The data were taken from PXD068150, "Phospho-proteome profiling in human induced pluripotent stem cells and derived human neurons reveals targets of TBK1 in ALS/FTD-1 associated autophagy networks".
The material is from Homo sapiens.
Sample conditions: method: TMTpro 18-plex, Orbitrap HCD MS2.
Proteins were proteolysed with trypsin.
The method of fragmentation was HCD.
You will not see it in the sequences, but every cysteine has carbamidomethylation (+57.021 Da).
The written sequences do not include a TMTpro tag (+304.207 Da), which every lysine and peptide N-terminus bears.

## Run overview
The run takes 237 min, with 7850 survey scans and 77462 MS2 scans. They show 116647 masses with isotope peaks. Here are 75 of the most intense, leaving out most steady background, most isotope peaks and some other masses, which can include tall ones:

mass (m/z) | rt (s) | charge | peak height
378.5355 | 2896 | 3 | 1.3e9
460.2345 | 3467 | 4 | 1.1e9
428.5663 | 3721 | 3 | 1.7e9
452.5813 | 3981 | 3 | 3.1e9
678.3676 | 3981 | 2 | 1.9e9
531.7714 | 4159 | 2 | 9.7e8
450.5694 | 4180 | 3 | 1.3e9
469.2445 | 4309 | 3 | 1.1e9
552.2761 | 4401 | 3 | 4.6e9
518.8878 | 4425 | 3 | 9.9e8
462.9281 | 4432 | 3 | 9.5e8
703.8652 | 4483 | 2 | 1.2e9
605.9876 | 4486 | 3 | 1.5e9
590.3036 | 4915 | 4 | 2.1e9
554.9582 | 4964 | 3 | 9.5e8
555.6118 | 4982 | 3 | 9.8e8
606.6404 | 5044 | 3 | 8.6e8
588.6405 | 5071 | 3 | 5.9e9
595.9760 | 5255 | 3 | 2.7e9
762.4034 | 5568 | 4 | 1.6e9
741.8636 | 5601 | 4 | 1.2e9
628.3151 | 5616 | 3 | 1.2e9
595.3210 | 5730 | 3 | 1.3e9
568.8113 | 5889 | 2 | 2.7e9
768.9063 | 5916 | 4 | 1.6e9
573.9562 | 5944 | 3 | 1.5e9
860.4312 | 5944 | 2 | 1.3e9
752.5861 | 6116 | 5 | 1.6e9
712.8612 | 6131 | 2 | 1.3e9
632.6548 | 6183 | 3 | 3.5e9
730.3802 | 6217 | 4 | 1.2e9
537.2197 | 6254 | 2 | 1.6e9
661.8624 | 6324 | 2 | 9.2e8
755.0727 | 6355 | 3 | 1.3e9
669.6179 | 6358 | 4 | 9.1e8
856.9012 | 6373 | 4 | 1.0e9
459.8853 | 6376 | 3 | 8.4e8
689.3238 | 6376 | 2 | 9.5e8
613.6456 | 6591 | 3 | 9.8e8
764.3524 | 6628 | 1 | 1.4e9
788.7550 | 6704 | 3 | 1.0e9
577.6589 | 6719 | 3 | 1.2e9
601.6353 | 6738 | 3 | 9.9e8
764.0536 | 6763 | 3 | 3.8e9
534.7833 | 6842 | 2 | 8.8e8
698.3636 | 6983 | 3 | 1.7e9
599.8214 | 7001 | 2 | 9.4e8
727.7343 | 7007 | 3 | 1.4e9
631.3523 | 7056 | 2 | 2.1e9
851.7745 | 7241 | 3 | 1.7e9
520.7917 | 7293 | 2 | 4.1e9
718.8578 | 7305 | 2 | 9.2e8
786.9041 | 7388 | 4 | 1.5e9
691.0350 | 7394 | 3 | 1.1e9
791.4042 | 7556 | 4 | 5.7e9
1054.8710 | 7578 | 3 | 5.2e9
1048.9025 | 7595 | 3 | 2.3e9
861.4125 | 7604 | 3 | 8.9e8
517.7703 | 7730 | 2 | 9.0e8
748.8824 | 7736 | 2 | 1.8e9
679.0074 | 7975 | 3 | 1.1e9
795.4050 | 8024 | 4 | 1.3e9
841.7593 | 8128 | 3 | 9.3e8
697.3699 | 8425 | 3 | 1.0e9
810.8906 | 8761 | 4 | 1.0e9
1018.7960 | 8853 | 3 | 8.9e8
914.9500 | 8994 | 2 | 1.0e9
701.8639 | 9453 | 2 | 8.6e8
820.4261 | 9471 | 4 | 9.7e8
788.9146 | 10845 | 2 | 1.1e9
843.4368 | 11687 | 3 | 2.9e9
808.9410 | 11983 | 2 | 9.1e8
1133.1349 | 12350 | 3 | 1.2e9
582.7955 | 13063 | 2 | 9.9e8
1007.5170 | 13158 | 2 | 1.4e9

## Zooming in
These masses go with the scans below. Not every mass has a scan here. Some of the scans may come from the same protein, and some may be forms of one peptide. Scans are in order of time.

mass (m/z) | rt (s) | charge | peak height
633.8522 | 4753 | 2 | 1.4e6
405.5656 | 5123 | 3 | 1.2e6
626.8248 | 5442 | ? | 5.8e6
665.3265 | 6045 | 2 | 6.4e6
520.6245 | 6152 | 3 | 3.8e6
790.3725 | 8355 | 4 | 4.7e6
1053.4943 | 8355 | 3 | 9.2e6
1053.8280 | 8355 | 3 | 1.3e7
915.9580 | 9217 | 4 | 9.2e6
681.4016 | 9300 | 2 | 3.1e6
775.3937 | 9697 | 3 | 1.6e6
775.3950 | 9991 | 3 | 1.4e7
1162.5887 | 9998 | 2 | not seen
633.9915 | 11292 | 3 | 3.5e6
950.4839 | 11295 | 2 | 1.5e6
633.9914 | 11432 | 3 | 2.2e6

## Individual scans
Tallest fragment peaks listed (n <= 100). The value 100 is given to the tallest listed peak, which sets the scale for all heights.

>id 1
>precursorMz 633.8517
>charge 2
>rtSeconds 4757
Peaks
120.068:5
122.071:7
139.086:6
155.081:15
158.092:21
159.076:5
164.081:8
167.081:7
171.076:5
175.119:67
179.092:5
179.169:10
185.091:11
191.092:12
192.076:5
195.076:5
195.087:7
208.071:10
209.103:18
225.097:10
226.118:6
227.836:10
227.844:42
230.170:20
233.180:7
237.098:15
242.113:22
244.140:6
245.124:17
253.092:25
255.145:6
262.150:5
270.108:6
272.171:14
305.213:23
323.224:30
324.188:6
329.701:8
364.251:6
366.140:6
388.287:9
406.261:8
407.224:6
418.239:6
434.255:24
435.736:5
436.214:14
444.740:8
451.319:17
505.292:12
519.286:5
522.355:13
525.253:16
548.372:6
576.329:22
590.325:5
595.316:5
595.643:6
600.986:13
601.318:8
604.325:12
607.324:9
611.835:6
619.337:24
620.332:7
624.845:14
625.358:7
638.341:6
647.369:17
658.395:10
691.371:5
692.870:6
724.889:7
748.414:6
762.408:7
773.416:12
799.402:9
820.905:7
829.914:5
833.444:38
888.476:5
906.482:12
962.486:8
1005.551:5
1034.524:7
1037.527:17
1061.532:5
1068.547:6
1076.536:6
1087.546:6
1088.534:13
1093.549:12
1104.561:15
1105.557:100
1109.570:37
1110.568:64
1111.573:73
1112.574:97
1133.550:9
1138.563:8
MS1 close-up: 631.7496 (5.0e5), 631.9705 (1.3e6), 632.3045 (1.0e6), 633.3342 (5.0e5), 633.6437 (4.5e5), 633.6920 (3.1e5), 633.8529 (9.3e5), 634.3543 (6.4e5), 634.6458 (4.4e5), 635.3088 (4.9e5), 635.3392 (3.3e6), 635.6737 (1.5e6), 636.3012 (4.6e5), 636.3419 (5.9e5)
First choice: EAAATTGVSR
Confidence in the match: 99%
Protein: Growth/differentiation factor 3 (GDF3, Q9NR23)
Ion assignments:
  158.092 y1-17
  175.119 y1
  244.140 y2-18
  245.124 y2-17
  262.150 y2
  305.213 whole tag
  406.261 a1
  418.239 y4
  434.255 b1
  505.292 b2
  519.286 y5
  576.329 b3
  620.332 y6
  624.845 prec-18^2
  647.369 b4
  691.371 y7
  748.414 b5
  762.408 y8
  833.444 y9
  888.476 b7-18
  906.482 b7
  1005.551 b8

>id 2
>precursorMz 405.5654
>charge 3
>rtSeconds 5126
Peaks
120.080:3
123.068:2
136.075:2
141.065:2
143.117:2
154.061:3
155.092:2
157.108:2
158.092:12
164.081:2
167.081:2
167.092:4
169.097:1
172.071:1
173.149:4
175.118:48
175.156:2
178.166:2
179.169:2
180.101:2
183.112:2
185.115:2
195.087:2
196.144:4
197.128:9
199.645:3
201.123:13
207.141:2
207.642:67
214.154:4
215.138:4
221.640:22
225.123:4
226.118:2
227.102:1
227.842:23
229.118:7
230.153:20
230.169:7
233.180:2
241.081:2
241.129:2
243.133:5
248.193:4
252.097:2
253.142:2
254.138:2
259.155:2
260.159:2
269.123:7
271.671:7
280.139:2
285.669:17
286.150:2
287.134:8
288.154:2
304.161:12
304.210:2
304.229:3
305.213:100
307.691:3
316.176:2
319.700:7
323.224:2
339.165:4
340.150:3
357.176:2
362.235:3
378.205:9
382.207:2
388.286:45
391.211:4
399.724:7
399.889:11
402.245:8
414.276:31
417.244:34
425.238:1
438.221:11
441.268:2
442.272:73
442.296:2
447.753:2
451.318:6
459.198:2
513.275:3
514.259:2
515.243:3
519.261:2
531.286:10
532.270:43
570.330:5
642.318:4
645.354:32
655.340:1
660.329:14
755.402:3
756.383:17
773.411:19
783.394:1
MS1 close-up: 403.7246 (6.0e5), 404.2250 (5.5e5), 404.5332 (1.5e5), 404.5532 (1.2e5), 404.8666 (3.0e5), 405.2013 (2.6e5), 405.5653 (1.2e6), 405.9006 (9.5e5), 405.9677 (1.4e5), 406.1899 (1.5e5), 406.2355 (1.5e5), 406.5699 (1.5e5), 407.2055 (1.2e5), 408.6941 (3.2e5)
First choice: HQLDLER
Confidence in the match: 99%
Protein: Calpain-7 (CAPN7, Q9Y6W3)
Ion assignments:
  157.108 y1-18
  158.092 y1-17
  175.118 y1
  201.123 internal LD-28
  215.138 internal LE-28
  221.640 b1^2
  225.123 internal LE-18
  229.118 internal LD
  243.133 internal LE
  285.669 b2^2
  286.150 y2-18
  287.134 y2-17
  304.161 y2
  305.213 whole tag
  357.176 internal QLD
  378.205 y6-18^2
  391.211 b4-17^2
  399.724 b4^2
  399.889 prec-17^3
  414.276 a1
  417.244 y3
  442.272 b1
  447.753 b5-17^2
  514.259 y4-18
  515.243 y4-17
  532.270 y4
  570.330 b2
  645.354 y5
  755.402 y6-18
  756.383 y6-17
  773.411 y6

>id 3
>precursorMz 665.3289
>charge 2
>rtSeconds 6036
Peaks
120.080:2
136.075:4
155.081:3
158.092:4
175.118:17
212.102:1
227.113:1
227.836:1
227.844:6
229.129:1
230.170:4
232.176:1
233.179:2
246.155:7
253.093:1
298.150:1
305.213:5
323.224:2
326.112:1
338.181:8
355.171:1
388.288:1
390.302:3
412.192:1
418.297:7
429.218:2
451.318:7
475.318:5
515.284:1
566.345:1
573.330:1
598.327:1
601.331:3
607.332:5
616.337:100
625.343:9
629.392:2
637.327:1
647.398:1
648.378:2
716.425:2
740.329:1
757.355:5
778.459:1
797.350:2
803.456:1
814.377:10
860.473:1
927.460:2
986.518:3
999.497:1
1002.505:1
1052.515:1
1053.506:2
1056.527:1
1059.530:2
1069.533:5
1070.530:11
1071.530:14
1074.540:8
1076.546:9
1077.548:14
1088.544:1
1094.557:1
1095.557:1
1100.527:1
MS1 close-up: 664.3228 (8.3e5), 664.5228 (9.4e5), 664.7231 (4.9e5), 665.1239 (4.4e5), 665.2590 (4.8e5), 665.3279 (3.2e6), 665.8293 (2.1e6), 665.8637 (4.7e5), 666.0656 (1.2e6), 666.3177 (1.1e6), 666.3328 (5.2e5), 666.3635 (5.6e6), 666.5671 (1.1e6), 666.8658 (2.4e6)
First choice: LGPGSSGGS(ph)AR
Confidence in the match: 95%
Protein: Transmembrane protein 11, mitochondrial (TMEM11, P17152)
Ion assignments:
  155.081 internal GP
  158.092 y1-17
  175.118 y1
  212.102 internal GPG
  229.129 y2-17
  246.155 y2
  305.213 whole tag
  390.302 a1
  418.297 b1
  429.218 y5-98
  475.318 b2
  616.337 prec-98^2
  629.392 b4
  716.425 b5
  757.355 y9-98
  803.456 b6
  814.377 y10-98
  860.473 b7
  986.518 b9-98

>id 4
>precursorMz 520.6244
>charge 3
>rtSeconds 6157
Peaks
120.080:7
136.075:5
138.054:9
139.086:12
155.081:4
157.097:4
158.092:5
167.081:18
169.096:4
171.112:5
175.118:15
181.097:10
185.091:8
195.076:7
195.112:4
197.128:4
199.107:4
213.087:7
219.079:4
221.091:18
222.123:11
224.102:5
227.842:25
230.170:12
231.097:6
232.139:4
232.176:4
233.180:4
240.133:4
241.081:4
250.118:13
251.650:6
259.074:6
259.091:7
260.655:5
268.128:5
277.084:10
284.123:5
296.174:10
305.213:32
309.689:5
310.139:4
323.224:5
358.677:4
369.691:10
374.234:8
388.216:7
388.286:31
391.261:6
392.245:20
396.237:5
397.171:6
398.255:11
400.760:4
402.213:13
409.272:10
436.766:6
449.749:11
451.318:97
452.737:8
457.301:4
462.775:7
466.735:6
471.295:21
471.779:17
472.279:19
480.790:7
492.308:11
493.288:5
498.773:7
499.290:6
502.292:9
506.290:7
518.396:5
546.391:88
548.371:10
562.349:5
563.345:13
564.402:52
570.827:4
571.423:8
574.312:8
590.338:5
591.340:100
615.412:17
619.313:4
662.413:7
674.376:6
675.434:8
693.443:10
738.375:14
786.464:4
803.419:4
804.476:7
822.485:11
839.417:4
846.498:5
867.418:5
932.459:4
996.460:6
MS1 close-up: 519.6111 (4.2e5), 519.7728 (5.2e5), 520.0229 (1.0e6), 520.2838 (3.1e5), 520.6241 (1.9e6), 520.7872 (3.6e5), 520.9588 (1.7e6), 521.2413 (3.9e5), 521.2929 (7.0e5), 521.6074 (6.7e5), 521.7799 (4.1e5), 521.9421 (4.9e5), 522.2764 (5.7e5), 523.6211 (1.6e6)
First choice: SQAM(ox)EELK
Confidence in the match: 99%
Protein: RNA polymerase-associated protein RTF1 homolog (RTF1, Q92541)
Ion assignments:
  305.213 whole tag
  392.245 b1
  451.318 y1
  492.308 a2
  499.290 prec-64^3
  502.292 b2-18
  546.391 y2-18
  563.345 a3
  564.402 y2
  574.312 b3-17
  591.340 b3
  674.376 b4-64
  675.434 y3-18
  693.443 y3
  738.375 b4
  803.419 b5-64
  804.476 y4-18
  822.485 y4
  839.417 a5
  867.418 b5
  932.459 b6-64
  996.460 b6

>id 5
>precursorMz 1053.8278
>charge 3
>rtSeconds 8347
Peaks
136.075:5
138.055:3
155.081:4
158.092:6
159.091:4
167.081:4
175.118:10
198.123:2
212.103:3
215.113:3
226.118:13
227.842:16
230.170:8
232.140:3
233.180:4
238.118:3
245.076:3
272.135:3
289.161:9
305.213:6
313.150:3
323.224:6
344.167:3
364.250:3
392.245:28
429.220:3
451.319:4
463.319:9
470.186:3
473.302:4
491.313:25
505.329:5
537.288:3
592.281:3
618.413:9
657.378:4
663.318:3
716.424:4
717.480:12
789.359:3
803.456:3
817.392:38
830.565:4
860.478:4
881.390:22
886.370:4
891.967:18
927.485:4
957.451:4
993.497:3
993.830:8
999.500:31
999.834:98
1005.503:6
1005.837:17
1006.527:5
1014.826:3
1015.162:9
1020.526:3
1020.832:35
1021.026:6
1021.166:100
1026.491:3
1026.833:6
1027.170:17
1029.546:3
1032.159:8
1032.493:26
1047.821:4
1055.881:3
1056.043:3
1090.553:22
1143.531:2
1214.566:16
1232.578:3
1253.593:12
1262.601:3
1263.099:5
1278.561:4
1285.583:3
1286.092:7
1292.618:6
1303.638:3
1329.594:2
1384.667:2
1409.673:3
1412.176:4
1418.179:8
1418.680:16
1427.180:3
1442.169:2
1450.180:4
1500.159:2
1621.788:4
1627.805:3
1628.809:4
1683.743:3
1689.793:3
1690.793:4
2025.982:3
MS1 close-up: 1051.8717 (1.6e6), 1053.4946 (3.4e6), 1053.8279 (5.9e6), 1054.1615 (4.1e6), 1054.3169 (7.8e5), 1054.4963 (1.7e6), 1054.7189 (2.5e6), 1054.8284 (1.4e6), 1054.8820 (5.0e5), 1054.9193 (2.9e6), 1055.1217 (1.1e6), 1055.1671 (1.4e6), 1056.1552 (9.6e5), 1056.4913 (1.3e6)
First choice: SVPQSGPTVRPQEDAWAS(ph)PGAYGM(ox)GGR via the M+1 peak
Confidence in the match: 98%
Protein: BAG family molecular chaperone regulator 4 (BAG4, O95429)
Ion assignments:
  136.075 Y immonium
  158.092 y1-17
  159.091 W immonium
  175.118 y1
  215.113 y2-17
  226.118 internal PGA
  232.140 y2
  272.135 y3-17
  289.161 y3
  305.213 whole tag
  313.150 internal PQS
  364.250 a1
  392.245 b1
  429.220 y5-64
  463.319 a2
  470.186 internal PQED
  473.302 b2-18
  491.313 b2
  592.281 y6-64
  657.378 b10^2
  663.318 y7-64
  716.424 b4
  803.456 b5
  817.392 y9-64
  860.478 b6
  881.390 y9
  891.967 b14^2
  927.485 b15^2
  1020.526 b16^2
  1020.832 prec-98^3
  1021.026 b16^2 M+1
  1021.166 prec-98^3 M+1
  1032.159 prec-64^3
  1032.493 prec-64^3 M+1
  1047.821 prec-17^3
  1056.043 b17^2
  1090.553 b18-98^2
  1278.561 y13-98
  1285.583 y25-98^2
  1286.092 y25-98^2 M+1

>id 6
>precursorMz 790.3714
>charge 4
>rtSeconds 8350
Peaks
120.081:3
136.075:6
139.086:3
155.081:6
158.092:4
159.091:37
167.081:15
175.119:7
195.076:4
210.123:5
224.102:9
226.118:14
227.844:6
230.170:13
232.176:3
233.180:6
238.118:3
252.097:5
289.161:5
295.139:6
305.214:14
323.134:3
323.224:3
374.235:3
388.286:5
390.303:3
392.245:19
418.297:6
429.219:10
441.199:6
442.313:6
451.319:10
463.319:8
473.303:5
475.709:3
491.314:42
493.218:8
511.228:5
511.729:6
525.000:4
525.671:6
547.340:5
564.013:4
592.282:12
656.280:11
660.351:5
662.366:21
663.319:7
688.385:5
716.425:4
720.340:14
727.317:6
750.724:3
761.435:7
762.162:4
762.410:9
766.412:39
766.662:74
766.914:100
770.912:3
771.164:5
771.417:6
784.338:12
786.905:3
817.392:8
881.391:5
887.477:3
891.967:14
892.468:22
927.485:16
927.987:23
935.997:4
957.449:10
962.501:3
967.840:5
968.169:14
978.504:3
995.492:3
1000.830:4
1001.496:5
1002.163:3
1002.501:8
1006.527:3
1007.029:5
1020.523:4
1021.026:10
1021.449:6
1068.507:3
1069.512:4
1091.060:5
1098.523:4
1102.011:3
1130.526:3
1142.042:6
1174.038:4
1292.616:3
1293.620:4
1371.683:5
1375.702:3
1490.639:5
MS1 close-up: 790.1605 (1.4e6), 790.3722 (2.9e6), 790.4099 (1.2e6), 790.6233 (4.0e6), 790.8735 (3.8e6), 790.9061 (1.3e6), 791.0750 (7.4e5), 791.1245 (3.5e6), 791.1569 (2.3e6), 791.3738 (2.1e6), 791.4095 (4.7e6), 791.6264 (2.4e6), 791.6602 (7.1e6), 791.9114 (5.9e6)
First choice: SVPQSGPTVRPQEDAWAS(ph)PGAYGM(ox)GGR
Confidence in the match: 99%
Protein: BAG family molecular chaperone regulator 4 (BAG4, O95429)
Ion assignments:
  136.075 Y immonium
  158.092 y1-17
  159.091 W immonium
  175.119 y1
  226.118 internal PGA
  289.161 y3
  305.214 whole tag
  392.245 b1
  429.219 y5-64
  441.199 y9^2
  463.319 a2
  473.303 b2-18
  475.709 y10-98^2
  491.314 b2
  493.218 y5
  511.228 y11-98^2
  511.729 y11-98^2 M+1
  592.282 y6-64
  656.280 y6
  663.319 y7-64
  716.425 b4
  720.340 y8-64
  727.317 y7
  784.338 y8
  817.392 y9-64
  881.391 y9
  891.967 b14^2
  892.468 b14^2 M+1
  927.485 b15^2
  927.987 b15^2 M+1
  1020.523 b16^2
  1021.026 b16^2 M+1
  1021.449 y11-98
  1130.526 b18-18^2

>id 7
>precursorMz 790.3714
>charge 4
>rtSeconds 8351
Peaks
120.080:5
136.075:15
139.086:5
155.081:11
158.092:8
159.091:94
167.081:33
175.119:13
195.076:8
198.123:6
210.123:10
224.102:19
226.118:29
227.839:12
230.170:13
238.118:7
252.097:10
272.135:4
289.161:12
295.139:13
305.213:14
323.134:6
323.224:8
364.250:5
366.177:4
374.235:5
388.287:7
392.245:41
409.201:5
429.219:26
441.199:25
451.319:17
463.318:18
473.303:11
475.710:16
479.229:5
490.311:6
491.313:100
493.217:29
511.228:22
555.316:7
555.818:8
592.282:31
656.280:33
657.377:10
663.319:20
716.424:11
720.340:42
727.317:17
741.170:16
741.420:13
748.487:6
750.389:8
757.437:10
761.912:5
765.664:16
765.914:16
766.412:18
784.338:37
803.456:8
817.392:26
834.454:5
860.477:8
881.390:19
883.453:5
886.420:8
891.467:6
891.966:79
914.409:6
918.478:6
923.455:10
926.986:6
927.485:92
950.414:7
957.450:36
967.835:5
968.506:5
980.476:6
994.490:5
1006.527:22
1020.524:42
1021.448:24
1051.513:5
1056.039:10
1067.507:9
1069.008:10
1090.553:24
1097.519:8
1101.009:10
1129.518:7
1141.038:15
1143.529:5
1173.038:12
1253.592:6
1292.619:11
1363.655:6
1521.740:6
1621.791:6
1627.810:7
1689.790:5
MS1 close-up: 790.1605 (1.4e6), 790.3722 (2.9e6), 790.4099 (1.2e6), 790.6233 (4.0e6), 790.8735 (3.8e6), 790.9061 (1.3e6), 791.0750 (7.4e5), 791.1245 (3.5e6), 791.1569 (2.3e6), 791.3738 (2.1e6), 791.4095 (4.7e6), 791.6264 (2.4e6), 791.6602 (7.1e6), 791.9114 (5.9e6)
Same precursor as scan 6 and at about the same time. The peaks in common include that scan's y1, y3, y5, y6, y7, y8, y9 and y9^2.
First choice: SVPQSGPTVRPQEDAWAS(ph)PGAYGM(ox)GGR
Confidence in the match: 99%
Protein: BAG family molecular chaperone regulator 4 (BAG4, O95429)
Ion assignments:
  136.075 Y immonium
  155.081 internal GP
  158.092 y1-17
  159.091 W immonium
  175.119 y1
  198.123 internal PQ-28
  226.118 internal PQ
  272.135 y3-17
  289.161 y3
  305.213 whole tag
  364.250 a1
  392.245 b1
  409.201 y9-64^2
  429.219 y5-64
  441.199 y9^2
  463.318 a2
  473.303 b2-18
  475.710 y10-98^2
  491.313 b2
  493.217 y5
  511.228 y11-98^2
  592.282 y6-64
  656.280 y6
  657.377 b10^2
  663.319 y7-64
  716.424 b4
  720.340 y8-64
  727.317 y7
  784.338 y8
  803.456 b5
  817.392 y9-64
  834.454 b13^2
  860.477 b6
  881.390 y9
  883.453 b14-17^2
  891.966 b14^2
  918.478 b15-18^2
  927.485 b15^2
  950.414 y10-98
  1020.524 b16^2
  1021.448 y11-98
  1056.039 b17^2
  1090.553 b18-98^2
  1101.009 y21-98^2
  1129.518 y22-98^2
  1173.038 y23-98^2

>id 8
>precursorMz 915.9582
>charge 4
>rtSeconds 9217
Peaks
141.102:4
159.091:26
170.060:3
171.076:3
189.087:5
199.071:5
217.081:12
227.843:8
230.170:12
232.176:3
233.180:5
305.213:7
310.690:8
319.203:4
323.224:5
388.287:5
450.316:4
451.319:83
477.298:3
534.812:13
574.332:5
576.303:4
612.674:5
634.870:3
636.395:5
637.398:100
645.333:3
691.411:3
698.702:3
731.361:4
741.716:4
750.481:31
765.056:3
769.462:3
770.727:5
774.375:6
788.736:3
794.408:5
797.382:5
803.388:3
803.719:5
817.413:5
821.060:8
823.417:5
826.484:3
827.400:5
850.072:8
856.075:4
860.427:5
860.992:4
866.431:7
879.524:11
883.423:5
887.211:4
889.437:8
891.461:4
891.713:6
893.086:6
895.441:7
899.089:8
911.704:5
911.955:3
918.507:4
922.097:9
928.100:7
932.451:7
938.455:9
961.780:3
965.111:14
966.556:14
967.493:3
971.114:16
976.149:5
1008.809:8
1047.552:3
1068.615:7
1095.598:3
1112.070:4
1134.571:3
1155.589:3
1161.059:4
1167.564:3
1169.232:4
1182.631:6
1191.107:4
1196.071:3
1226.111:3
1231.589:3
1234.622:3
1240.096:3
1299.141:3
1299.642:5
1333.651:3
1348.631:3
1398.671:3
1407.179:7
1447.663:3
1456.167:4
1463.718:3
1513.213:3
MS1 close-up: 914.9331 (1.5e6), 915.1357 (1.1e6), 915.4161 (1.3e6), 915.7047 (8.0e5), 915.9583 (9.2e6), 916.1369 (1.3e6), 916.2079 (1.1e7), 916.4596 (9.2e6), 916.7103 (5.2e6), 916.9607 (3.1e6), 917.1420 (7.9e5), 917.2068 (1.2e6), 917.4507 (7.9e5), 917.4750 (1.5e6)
First choice: KSEDSLLRNS(ph)DEEESASESELWK
Confidence in the match: 99%
Protein: Protein FRA10AC1 (FRA10AC1, Q70Z53)
Ion assignments:
  159.091 W immonium
  189.087 internal SE-28
  199.071 internal SE-18
  217.081 internal SE
  305.213 whole tag
  310.690 y2-17^2
  319.203 y2^2
  451.319 y1
  477.298 b3^2
  534.812 b4^2
  634.870 b6^2
  637.398 y2
  645.333 b11^3
  691.411 b7^2
  731.361 b13^3
  750.481 y3
  769.462 b8^2
  774.375 b14^3
  803.388 b15^3
  803.719 b15^3 M+1
  826.484 b9^2
  856.075 b17^3
  860.992 b10-98^2
  879.524 y4
  891.461 prec-98^4
  891.713 prec-98^4 M+1
  899.089 b18^3
  911.704 prec-17^4
  911.955 prec-17^4 M+1
  918.507 b11-98^2
  928.100 b19^3
  966.556 y5
  967.493 b11^2
  971.114 b20^3
  1008.809 b21^3
  1047.552 b13-98^2
  1068.615 b4
  1095.598 y6
  1112.070 b14-98^2
  1155.589 b15-98^2
  1161.059 b14^2
  1182.631 y7
  1191.107 b16-98^2
  1196.071 b15-17^2
  1231.589 b16-17^2
  1234.622 b17-98^2
  1240.096 b16^2
  1299.141 b18-98^2
  1299.642 b18-98^2 M+1
  1407.179 b20-98^2
  1447.663 b20-17^2
  1456.167 b20^2
  1463.718 b21-98^2

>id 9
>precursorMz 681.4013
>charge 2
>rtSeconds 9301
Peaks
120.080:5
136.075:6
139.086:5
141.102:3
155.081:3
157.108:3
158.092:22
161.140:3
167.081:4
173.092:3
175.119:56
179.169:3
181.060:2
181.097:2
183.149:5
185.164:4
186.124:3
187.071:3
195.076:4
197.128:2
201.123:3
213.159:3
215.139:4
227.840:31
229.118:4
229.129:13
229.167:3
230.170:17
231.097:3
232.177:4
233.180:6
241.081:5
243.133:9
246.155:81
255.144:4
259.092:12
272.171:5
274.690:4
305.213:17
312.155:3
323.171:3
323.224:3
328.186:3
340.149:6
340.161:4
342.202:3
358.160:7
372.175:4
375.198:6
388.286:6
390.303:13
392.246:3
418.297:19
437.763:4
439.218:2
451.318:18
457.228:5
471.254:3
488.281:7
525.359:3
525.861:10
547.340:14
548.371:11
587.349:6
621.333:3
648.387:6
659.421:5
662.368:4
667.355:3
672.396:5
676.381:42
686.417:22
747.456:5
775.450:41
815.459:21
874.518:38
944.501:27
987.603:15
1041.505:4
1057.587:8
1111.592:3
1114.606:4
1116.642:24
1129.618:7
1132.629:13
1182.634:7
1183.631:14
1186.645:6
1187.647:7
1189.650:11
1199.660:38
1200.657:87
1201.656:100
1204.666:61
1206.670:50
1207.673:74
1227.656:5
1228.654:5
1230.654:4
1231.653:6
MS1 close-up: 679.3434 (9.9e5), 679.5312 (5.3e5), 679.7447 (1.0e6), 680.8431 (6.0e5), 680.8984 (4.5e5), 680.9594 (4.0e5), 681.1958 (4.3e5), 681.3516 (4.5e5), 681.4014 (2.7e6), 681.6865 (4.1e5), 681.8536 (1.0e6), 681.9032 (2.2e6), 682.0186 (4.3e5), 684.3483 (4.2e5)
First choice: IEEVVLEAR
Confidence in the match: 99%
Protein: Glycogen debranching enzyme (AGL, P35573)
Ion assignments:
  157.108 y1-18
  158.092 y1-17
  175.119 y1
  229.129 y2-17
  246.155 y2
  305.213 whole tag
  328.186 internal EVV
  340.149 internal EEV-18
  342.202 internal VLE
  358.160 internal EEV
  375.198 y3
  390.303 a1
  418.297 b1
  457.228 internal EEVV
  471.254 y4-17
  488.281 y4
  547.340 b2
  587.349 y5
  648.387 a3
  672.396 prec-18^2
  676.381 b3
  686.417 y6
  747.456 a4
  775.450 b4
  815.459 y7
  874.518 b5
  944.501 y8
  987.603 b6
  1116.642 b7

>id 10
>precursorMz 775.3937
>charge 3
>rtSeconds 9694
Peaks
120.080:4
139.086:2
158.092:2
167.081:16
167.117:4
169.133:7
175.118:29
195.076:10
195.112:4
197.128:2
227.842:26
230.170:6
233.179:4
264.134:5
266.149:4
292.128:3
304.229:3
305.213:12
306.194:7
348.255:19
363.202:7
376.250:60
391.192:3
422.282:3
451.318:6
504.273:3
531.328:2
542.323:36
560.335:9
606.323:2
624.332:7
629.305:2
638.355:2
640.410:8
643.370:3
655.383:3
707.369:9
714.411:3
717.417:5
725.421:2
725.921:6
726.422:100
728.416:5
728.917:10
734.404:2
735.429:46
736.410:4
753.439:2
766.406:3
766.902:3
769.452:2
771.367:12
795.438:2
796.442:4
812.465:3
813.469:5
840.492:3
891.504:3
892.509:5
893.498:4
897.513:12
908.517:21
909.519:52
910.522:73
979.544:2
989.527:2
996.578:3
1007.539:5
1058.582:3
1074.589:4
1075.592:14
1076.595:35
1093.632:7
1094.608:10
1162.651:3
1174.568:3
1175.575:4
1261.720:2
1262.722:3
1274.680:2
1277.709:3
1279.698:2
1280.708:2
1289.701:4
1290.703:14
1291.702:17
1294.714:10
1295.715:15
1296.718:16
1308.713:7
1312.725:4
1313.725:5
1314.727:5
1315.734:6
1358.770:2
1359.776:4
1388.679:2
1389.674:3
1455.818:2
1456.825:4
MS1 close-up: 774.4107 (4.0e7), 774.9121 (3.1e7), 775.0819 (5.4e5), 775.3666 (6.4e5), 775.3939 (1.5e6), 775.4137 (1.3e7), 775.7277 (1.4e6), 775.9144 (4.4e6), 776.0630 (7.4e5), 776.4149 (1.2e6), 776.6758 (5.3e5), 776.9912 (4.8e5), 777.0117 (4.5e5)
First choice: AM(ox)TM(ox)PPVS(ph)PVGAEGPVVLR
Confidence in the match: 99%
Protein: Spectrin beta chain, non-erythrocytic 2 (SPTBN2, O15020)
Ion assignments:
  158.092 y1-17
  175.118 y1
  305.213 whole tag
  348.255 a1
  376.250 b1
  560.335 b3-64
  606.323 b3-18
  624.332 b3
  640.410 y6
  707.369 b4-64
  728.416 y15-98^2
  769.452 y7
  771.367 b4
  840.492 y8
  897.513 y9
  979.544 y10-17
  996.578 y10
  1076.595 y11-17
  1093.632 y11
  1162.651 y12-98
  1261.720 y13-98
  1358.770 y14-98
  1455.818 y15-98
  1456.825 y15-98 M+1

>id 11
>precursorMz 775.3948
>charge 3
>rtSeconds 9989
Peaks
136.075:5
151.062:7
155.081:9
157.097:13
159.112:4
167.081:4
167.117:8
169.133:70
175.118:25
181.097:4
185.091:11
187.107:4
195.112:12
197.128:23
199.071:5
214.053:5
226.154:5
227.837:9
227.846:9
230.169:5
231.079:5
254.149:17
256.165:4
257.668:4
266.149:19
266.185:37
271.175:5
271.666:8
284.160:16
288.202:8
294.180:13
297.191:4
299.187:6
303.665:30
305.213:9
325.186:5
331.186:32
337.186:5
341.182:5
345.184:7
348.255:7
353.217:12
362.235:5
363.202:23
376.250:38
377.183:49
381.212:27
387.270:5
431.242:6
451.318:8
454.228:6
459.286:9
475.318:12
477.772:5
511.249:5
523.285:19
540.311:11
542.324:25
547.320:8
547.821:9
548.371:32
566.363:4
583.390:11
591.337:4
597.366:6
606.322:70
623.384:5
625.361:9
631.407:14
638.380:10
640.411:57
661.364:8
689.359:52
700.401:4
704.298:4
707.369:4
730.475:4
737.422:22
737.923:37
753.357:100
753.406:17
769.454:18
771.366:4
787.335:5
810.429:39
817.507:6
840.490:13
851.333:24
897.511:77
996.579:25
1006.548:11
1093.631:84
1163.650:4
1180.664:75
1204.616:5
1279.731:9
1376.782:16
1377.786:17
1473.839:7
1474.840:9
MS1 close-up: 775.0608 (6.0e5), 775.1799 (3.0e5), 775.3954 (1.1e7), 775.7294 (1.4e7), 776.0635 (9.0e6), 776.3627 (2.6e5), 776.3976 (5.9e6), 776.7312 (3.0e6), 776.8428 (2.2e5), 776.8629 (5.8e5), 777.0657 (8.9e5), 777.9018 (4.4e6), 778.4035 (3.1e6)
The same precursor as scan 10, but 5 min later. A modification may sit on another residue here, which would move the fragments between the two sites. The peaks in common include scan 10's b1, y1, y6, y7, y8, y9, y10 and y11.
First choice: AM(ox)T(ph)M(ox)PPVSPVGAEGPVVLR
Confidence in the match: 99%
Protein: Spectrin beta chain, non-erythrocytic 2 (SPTBN2, O15020)
Ion assignments:
  155.081 internal GP
  157.097 internal VG
  159.112 internal VS-28
  167.081 internal SP-18
  167.117 internal PP-28
  169.133 internal PV-28
  175.118 y1
  185.091 internal SP
  187.107 internal VS
  195.112 internal PP
  197.128 internal PV
  254.149 internal PVG
  266.149 internal PVS-18
  271.175 y2-17
  284.160 internal PVS
  288.202 y2
  294.180 internal PPV
  305.213 whole tag
  325.186 internal PVGA
  341.182 internal SPVG
  348.255 a1
  353.217 internal GPVV
  376.250 b1
  381.212 internal PPVS
  387.270 y3
  454.228 internal PVGAE
  459.286 b2-64
  511.249 internal PVGAEG
  523.285 b2
  547.320 y11^2
  547.821 y11^2 M+1
  566.363 y5-17
  583.390 y5
  606.322 b3-98
  623.384 y6-17
  640.411 y6
  704.298 b3
  737.422 y15^2
  737.923 y15^2 M+1
  753.357 b4-98
  769.454 y7
  787.335 b4-64
  840.490 y8
  851.333 b4
  897.511 y9
  996.579 y10
  1093.631 y11
  1180.664 y12
  1279.731 y13
  1376.782 y14
  1377.786 y14 M+1
  1473.839 y15
  1474.840 y15 M+1

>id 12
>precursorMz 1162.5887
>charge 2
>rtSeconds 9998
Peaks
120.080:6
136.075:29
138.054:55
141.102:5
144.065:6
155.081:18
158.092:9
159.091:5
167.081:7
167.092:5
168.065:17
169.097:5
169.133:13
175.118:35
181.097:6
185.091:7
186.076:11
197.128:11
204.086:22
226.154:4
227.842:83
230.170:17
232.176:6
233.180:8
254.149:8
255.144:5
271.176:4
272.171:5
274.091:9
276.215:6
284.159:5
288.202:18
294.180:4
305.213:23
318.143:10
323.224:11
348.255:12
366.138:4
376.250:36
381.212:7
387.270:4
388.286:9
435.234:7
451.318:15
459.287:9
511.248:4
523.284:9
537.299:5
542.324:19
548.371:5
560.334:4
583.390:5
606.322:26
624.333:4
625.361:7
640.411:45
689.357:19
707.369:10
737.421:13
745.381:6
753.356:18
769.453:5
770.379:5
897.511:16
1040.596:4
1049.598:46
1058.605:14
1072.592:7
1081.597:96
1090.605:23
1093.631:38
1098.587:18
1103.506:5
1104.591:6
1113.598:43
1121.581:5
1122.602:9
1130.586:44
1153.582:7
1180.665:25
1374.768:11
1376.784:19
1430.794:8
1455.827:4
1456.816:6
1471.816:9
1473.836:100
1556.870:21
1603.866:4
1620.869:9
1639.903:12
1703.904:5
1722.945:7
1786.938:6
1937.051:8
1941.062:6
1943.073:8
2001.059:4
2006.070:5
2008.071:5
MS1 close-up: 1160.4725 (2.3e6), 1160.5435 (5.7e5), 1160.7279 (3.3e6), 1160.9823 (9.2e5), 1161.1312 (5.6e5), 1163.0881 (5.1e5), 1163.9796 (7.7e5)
Same neutral mass as scan 11, in a different charge state and at about the same time. Recurring here: that scan's y6, y7, y9, y11, y12, y14, y15 and y15^2.
First choice: AM(ox)T(ph)M(ox)PPVSPVGAEGPVVLR
Confidence in the match: 99%
Protein: Spectrin beta chain, non-erythrocytic 2 (SPTBN2, O15020)
Ion assignments:
  158.092 y1-17
  175.118 y1
  254.149 internal PVG
  271.176 y2-17
  284.159 internal PVS
  288.202 y2
  294.180 internal PPV
  305.213 whole tag
  348.255 a1
  376.250 b1
  381.212 internal PPVS
  387.270 y3
  459.287 b2-64
  511.248 internal PVGAEG
  523.284 b2
  537.299 internal PVSPVG
  583.390 y5
  606.322 b3-98
  640.411 y6
  737.421 y15^2
  753.356 b4-98
  769.453 y7
  897.511 y9
  1093.631 y11
  1113.598 prec-98^2
  1130.586 prec-64^2
  1153.582 prec-18^2
  1180.665 y12
  1376.784 y14
  1455.827 y15-18
  1456.816 y15-17
  1473.836 y15
  1556.870 y16-64
  1620.869 y16
  1703.904 y17-98

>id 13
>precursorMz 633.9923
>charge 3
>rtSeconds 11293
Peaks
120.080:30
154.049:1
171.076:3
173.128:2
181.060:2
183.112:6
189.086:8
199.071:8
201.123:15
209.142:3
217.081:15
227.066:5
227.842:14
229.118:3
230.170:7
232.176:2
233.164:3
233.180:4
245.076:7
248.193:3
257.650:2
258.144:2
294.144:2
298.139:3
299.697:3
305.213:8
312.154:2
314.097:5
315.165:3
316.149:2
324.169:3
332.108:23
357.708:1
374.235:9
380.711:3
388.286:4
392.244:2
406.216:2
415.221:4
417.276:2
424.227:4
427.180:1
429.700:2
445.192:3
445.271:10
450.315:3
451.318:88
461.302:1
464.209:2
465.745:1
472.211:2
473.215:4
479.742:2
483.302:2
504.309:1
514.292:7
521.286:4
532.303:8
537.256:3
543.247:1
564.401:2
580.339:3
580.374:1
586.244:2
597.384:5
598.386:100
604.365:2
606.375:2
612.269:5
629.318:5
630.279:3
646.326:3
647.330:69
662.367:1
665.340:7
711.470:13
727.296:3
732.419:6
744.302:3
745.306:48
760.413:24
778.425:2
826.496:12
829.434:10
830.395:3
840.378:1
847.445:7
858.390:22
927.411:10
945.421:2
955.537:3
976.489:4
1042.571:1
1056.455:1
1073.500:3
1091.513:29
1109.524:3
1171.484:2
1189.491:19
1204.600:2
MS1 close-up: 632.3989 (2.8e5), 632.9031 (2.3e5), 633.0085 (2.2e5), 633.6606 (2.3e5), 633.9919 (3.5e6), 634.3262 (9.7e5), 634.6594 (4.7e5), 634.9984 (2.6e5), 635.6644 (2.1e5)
First choice: S(ph)ASDLSEDLFK
Confidence in the match: 99%
Protein: RNA polymerase-associated protein RTF1 homolog (RTF1, Q92541)
Ion assignments:
  120.080 F immonium
  173.128 internal LS-28
  183.112 internal LS-18
  189.086 internal SE-28
  199.071 internal SE-18
  201.123 internal LS
  217.081 internal SE
  227.066 internal ED-18
  229.118 internal DL
  245.076 internal ED
  298.139 internal SDL-18
  299.697 y2^2
  305.213 whole tag
  314.097 internal SED-18
  316.149 internal SDL
  332.108 internal SED
  445.192 internal DLSE
  445.271 b2-98
  451.318 y1
  472.211 b1
  532.303 b3-98
  543.247 b2
  580.374 y2-18
  598.386 y2
  612.269 b3-18
  630.279 b3
  647.330 b4-98
  711.470 y3
  727.296 b4-18
  745.306 b4
  760.413 b5-98
  826.496 y4
  830.395 a5
  840.378 b5-18
  847.445 b6-98
  858.390 b5
  927.411 b6-18
  945.421 b6
  955.537 y5
  976.489 b7-98
  1042.571 y6
  1056.455 b7-18
  1091.513 b8-98
  1171.484 b8-18
  1189.491 b8
  1204.600 b9-98

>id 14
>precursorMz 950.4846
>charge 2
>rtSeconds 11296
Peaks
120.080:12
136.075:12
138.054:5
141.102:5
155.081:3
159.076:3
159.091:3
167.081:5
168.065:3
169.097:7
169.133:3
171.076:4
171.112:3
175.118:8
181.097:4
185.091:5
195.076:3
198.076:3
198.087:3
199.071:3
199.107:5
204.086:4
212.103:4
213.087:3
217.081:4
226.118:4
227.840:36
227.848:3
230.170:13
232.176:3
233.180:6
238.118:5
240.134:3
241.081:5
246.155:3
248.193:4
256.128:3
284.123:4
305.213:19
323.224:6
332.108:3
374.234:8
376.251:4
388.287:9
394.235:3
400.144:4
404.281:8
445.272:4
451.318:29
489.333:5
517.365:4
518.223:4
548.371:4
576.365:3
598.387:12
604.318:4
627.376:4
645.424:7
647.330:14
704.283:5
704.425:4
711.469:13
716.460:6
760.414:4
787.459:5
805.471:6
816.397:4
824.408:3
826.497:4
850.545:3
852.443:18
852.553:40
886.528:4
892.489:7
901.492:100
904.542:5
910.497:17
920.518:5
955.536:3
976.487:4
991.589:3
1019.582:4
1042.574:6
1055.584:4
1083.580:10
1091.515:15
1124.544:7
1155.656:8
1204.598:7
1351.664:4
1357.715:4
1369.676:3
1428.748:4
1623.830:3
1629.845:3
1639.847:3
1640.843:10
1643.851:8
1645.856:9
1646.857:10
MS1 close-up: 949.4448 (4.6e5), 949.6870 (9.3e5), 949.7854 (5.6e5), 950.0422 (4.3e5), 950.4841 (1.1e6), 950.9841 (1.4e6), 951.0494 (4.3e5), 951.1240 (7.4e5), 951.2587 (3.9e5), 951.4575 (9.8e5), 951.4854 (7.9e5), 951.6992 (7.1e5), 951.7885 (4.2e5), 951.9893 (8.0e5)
The same neutral mass as scan 13, at another charge and at about the same time. Recurring here: that scan's y1, y2, y3, y4, y5 and y6.
First choice: S(ph)ASDLSEDLFK
Confidence in the match: 99%
Protein: RNA polymerase-associated protein RTF1 homolog (RTF1, Q92541)
Ion assignments:
  120.080 F immonium
  305.213 whole tag
  332.108 internal SED
  445.272 b2-98
  451.318 y1
  598.387 y2
  647.330 b4-98
  711.469 y3
  760.414 b5-98
  826.497 y4
  901.492 prec-98^2
  955.536 y5
  976.487 b7-98
  1042.574 y6
  1091.515 b8-98
  1155.656 y7
  1204.598 b9-98
  1351.664 b10-98
  1357.715 y9
  1428.748 y10

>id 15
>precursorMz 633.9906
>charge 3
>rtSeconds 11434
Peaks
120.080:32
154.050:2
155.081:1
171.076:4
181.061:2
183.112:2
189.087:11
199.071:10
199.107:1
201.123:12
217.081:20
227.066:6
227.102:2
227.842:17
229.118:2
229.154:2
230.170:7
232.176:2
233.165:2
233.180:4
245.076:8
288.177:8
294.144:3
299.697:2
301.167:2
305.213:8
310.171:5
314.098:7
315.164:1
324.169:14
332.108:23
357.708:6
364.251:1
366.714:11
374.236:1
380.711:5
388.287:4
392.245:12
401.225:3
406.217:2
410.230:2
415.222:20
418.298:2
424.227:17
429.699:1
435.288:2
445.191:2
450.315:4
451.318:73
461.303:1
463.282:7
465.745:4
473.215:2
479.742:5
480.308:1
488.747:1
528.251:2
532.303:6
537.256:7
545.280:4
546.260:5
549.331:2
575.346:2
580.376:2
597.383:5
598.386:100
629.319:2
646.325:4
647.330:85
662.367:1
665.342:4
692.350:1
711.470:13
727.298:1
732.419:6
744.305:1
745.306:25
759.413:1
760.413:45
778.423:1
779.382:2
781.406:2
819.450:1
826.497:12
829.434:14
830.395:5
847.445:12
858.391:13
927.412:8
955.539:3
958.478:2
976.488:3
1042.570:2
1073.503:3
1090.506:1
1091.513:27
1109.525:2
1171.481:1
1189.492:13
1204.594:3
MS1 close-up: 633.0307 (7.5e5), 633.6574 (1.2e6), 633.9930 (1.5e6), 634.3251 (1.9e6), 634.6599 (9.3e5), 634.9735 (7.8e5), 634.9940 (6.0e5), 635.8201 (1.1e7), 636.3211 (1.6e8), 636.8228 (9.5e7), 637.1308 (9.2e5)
Same neutral mass as scan 14, in a different charge state, but 2 min later. A modification may sit on another residue here, which would move the fragments between the two sites. Recurring here: that scan's y1, y2, y3, y4, y5 and y6.
First choice: SAS(ph)DLSEDLFK
Confidence in the match: 98%
Protein: RNA polymerase-associated protein RTF1 homolog (RTF1, Q92541)
Ion assignments:
  120.080 F immonium
  183.112 internal LS-18
  189.087 internal SE-28
  199.071 internal SE-18
  201.123 internal LS
  217.081 internal SE
  227.066 internal ED-18
  229.118 internal DL
  245.076 internal ED
  299.697 y2^2
  305.213 whole tag
  314.098 internal SED-18
  332.108 internal SED
  364.251 a1
  392.245 b1
  435.288 a2
  445.191 internal DLSE
  451.318 y1
  463.282 b2
  532.303 b3-98
  580.376 y2-18
  598.386 y2
  647.330 b4-98
  711.470 y3
  727.298 b4-18
  745.306 b4
  760.413 b5-98
  826.497 y4
  830.395 a5
  847.445 b6-98
  858.391 b5
  927.412 b6-18
  955.539 y5
  976.488 b7-98
  1042.570 y6
  1091.513 b8-98
  1171.481 b8-18
  1189.492 b8
  1204.594 b9-98

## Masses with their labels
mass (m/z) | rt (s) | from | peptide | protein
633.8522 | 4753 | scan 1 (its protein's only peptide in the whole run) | EAAATTGVSR | GDF3 (rests on one peptide)
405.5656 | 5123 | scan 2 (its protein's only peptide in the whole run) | HQLDLER | CAPN7 (rests on one peptide)
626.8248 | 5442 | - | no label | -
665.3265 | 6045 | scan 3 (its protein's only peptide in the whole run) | LGPGSSGGS(ph)AR | TMEM11 (rests on one peptide)
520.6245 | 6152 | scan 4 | SQAM(ox)EELK | RTF1
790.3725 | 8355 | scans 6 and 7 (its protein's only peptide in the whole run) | SVPQSGPTVRPQEDAWAS(ph)PGAYGM(ox)GGR | BAG4 (rests on one peptide)
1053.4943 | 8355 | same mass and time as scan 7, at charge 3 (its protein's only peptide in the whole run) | SVPQSGPTVRPQEDAWAS(ph)PGAYGM(ox)GGR | BAG4 (rests on one peptide)
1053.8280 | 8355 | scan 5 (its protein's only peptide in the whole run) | SVPQSGPTVRPQEDAWAS(ph)PGAYGM(ox)GGR via the M+1 peak | BAG4 (rests on one peptide)
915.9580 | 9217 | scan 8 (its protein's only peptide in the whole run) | KSEDSLLRNS(ph)DEEESASESELWK | FRA10AC1 (rests on one peptide)
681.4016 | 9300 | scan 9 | IEEVVLEAR | AGL
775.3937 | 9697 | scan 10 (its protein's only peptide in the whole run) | AM(ox)TM(ox)PPVS(ph)PVGAEGPVVLR | SPTBN2 (rests on one peptide)
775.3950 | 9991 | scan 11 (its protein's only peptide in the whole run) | AM(ox)T(ph)M(ox)PPVSPVGAEGPVVLR | SPTBN2 (rests on one peptide)
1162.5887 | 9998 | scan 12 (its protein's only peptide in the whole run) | AM(ox)T(ph)M(ox)PPVSPVGAEGPVVLR | SPTBN2 (rests on one peptide)
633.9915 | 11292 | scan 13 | S(ph)ASDLSEDLFK | RTF1
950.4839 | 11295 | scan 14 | S(ph)ASDLSEDLFK | RTF1
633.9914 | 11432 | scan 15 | SAS(ph)DLSEDLFK | RTF1

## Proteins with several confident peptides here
- Scans 4, 13, 14 and 15: 2 peptides of RNA polymerase-associated protein RTF1 homolog (RTF1, Q92541). These scans cover residues 279-286 and 650-660 of its 710 residues.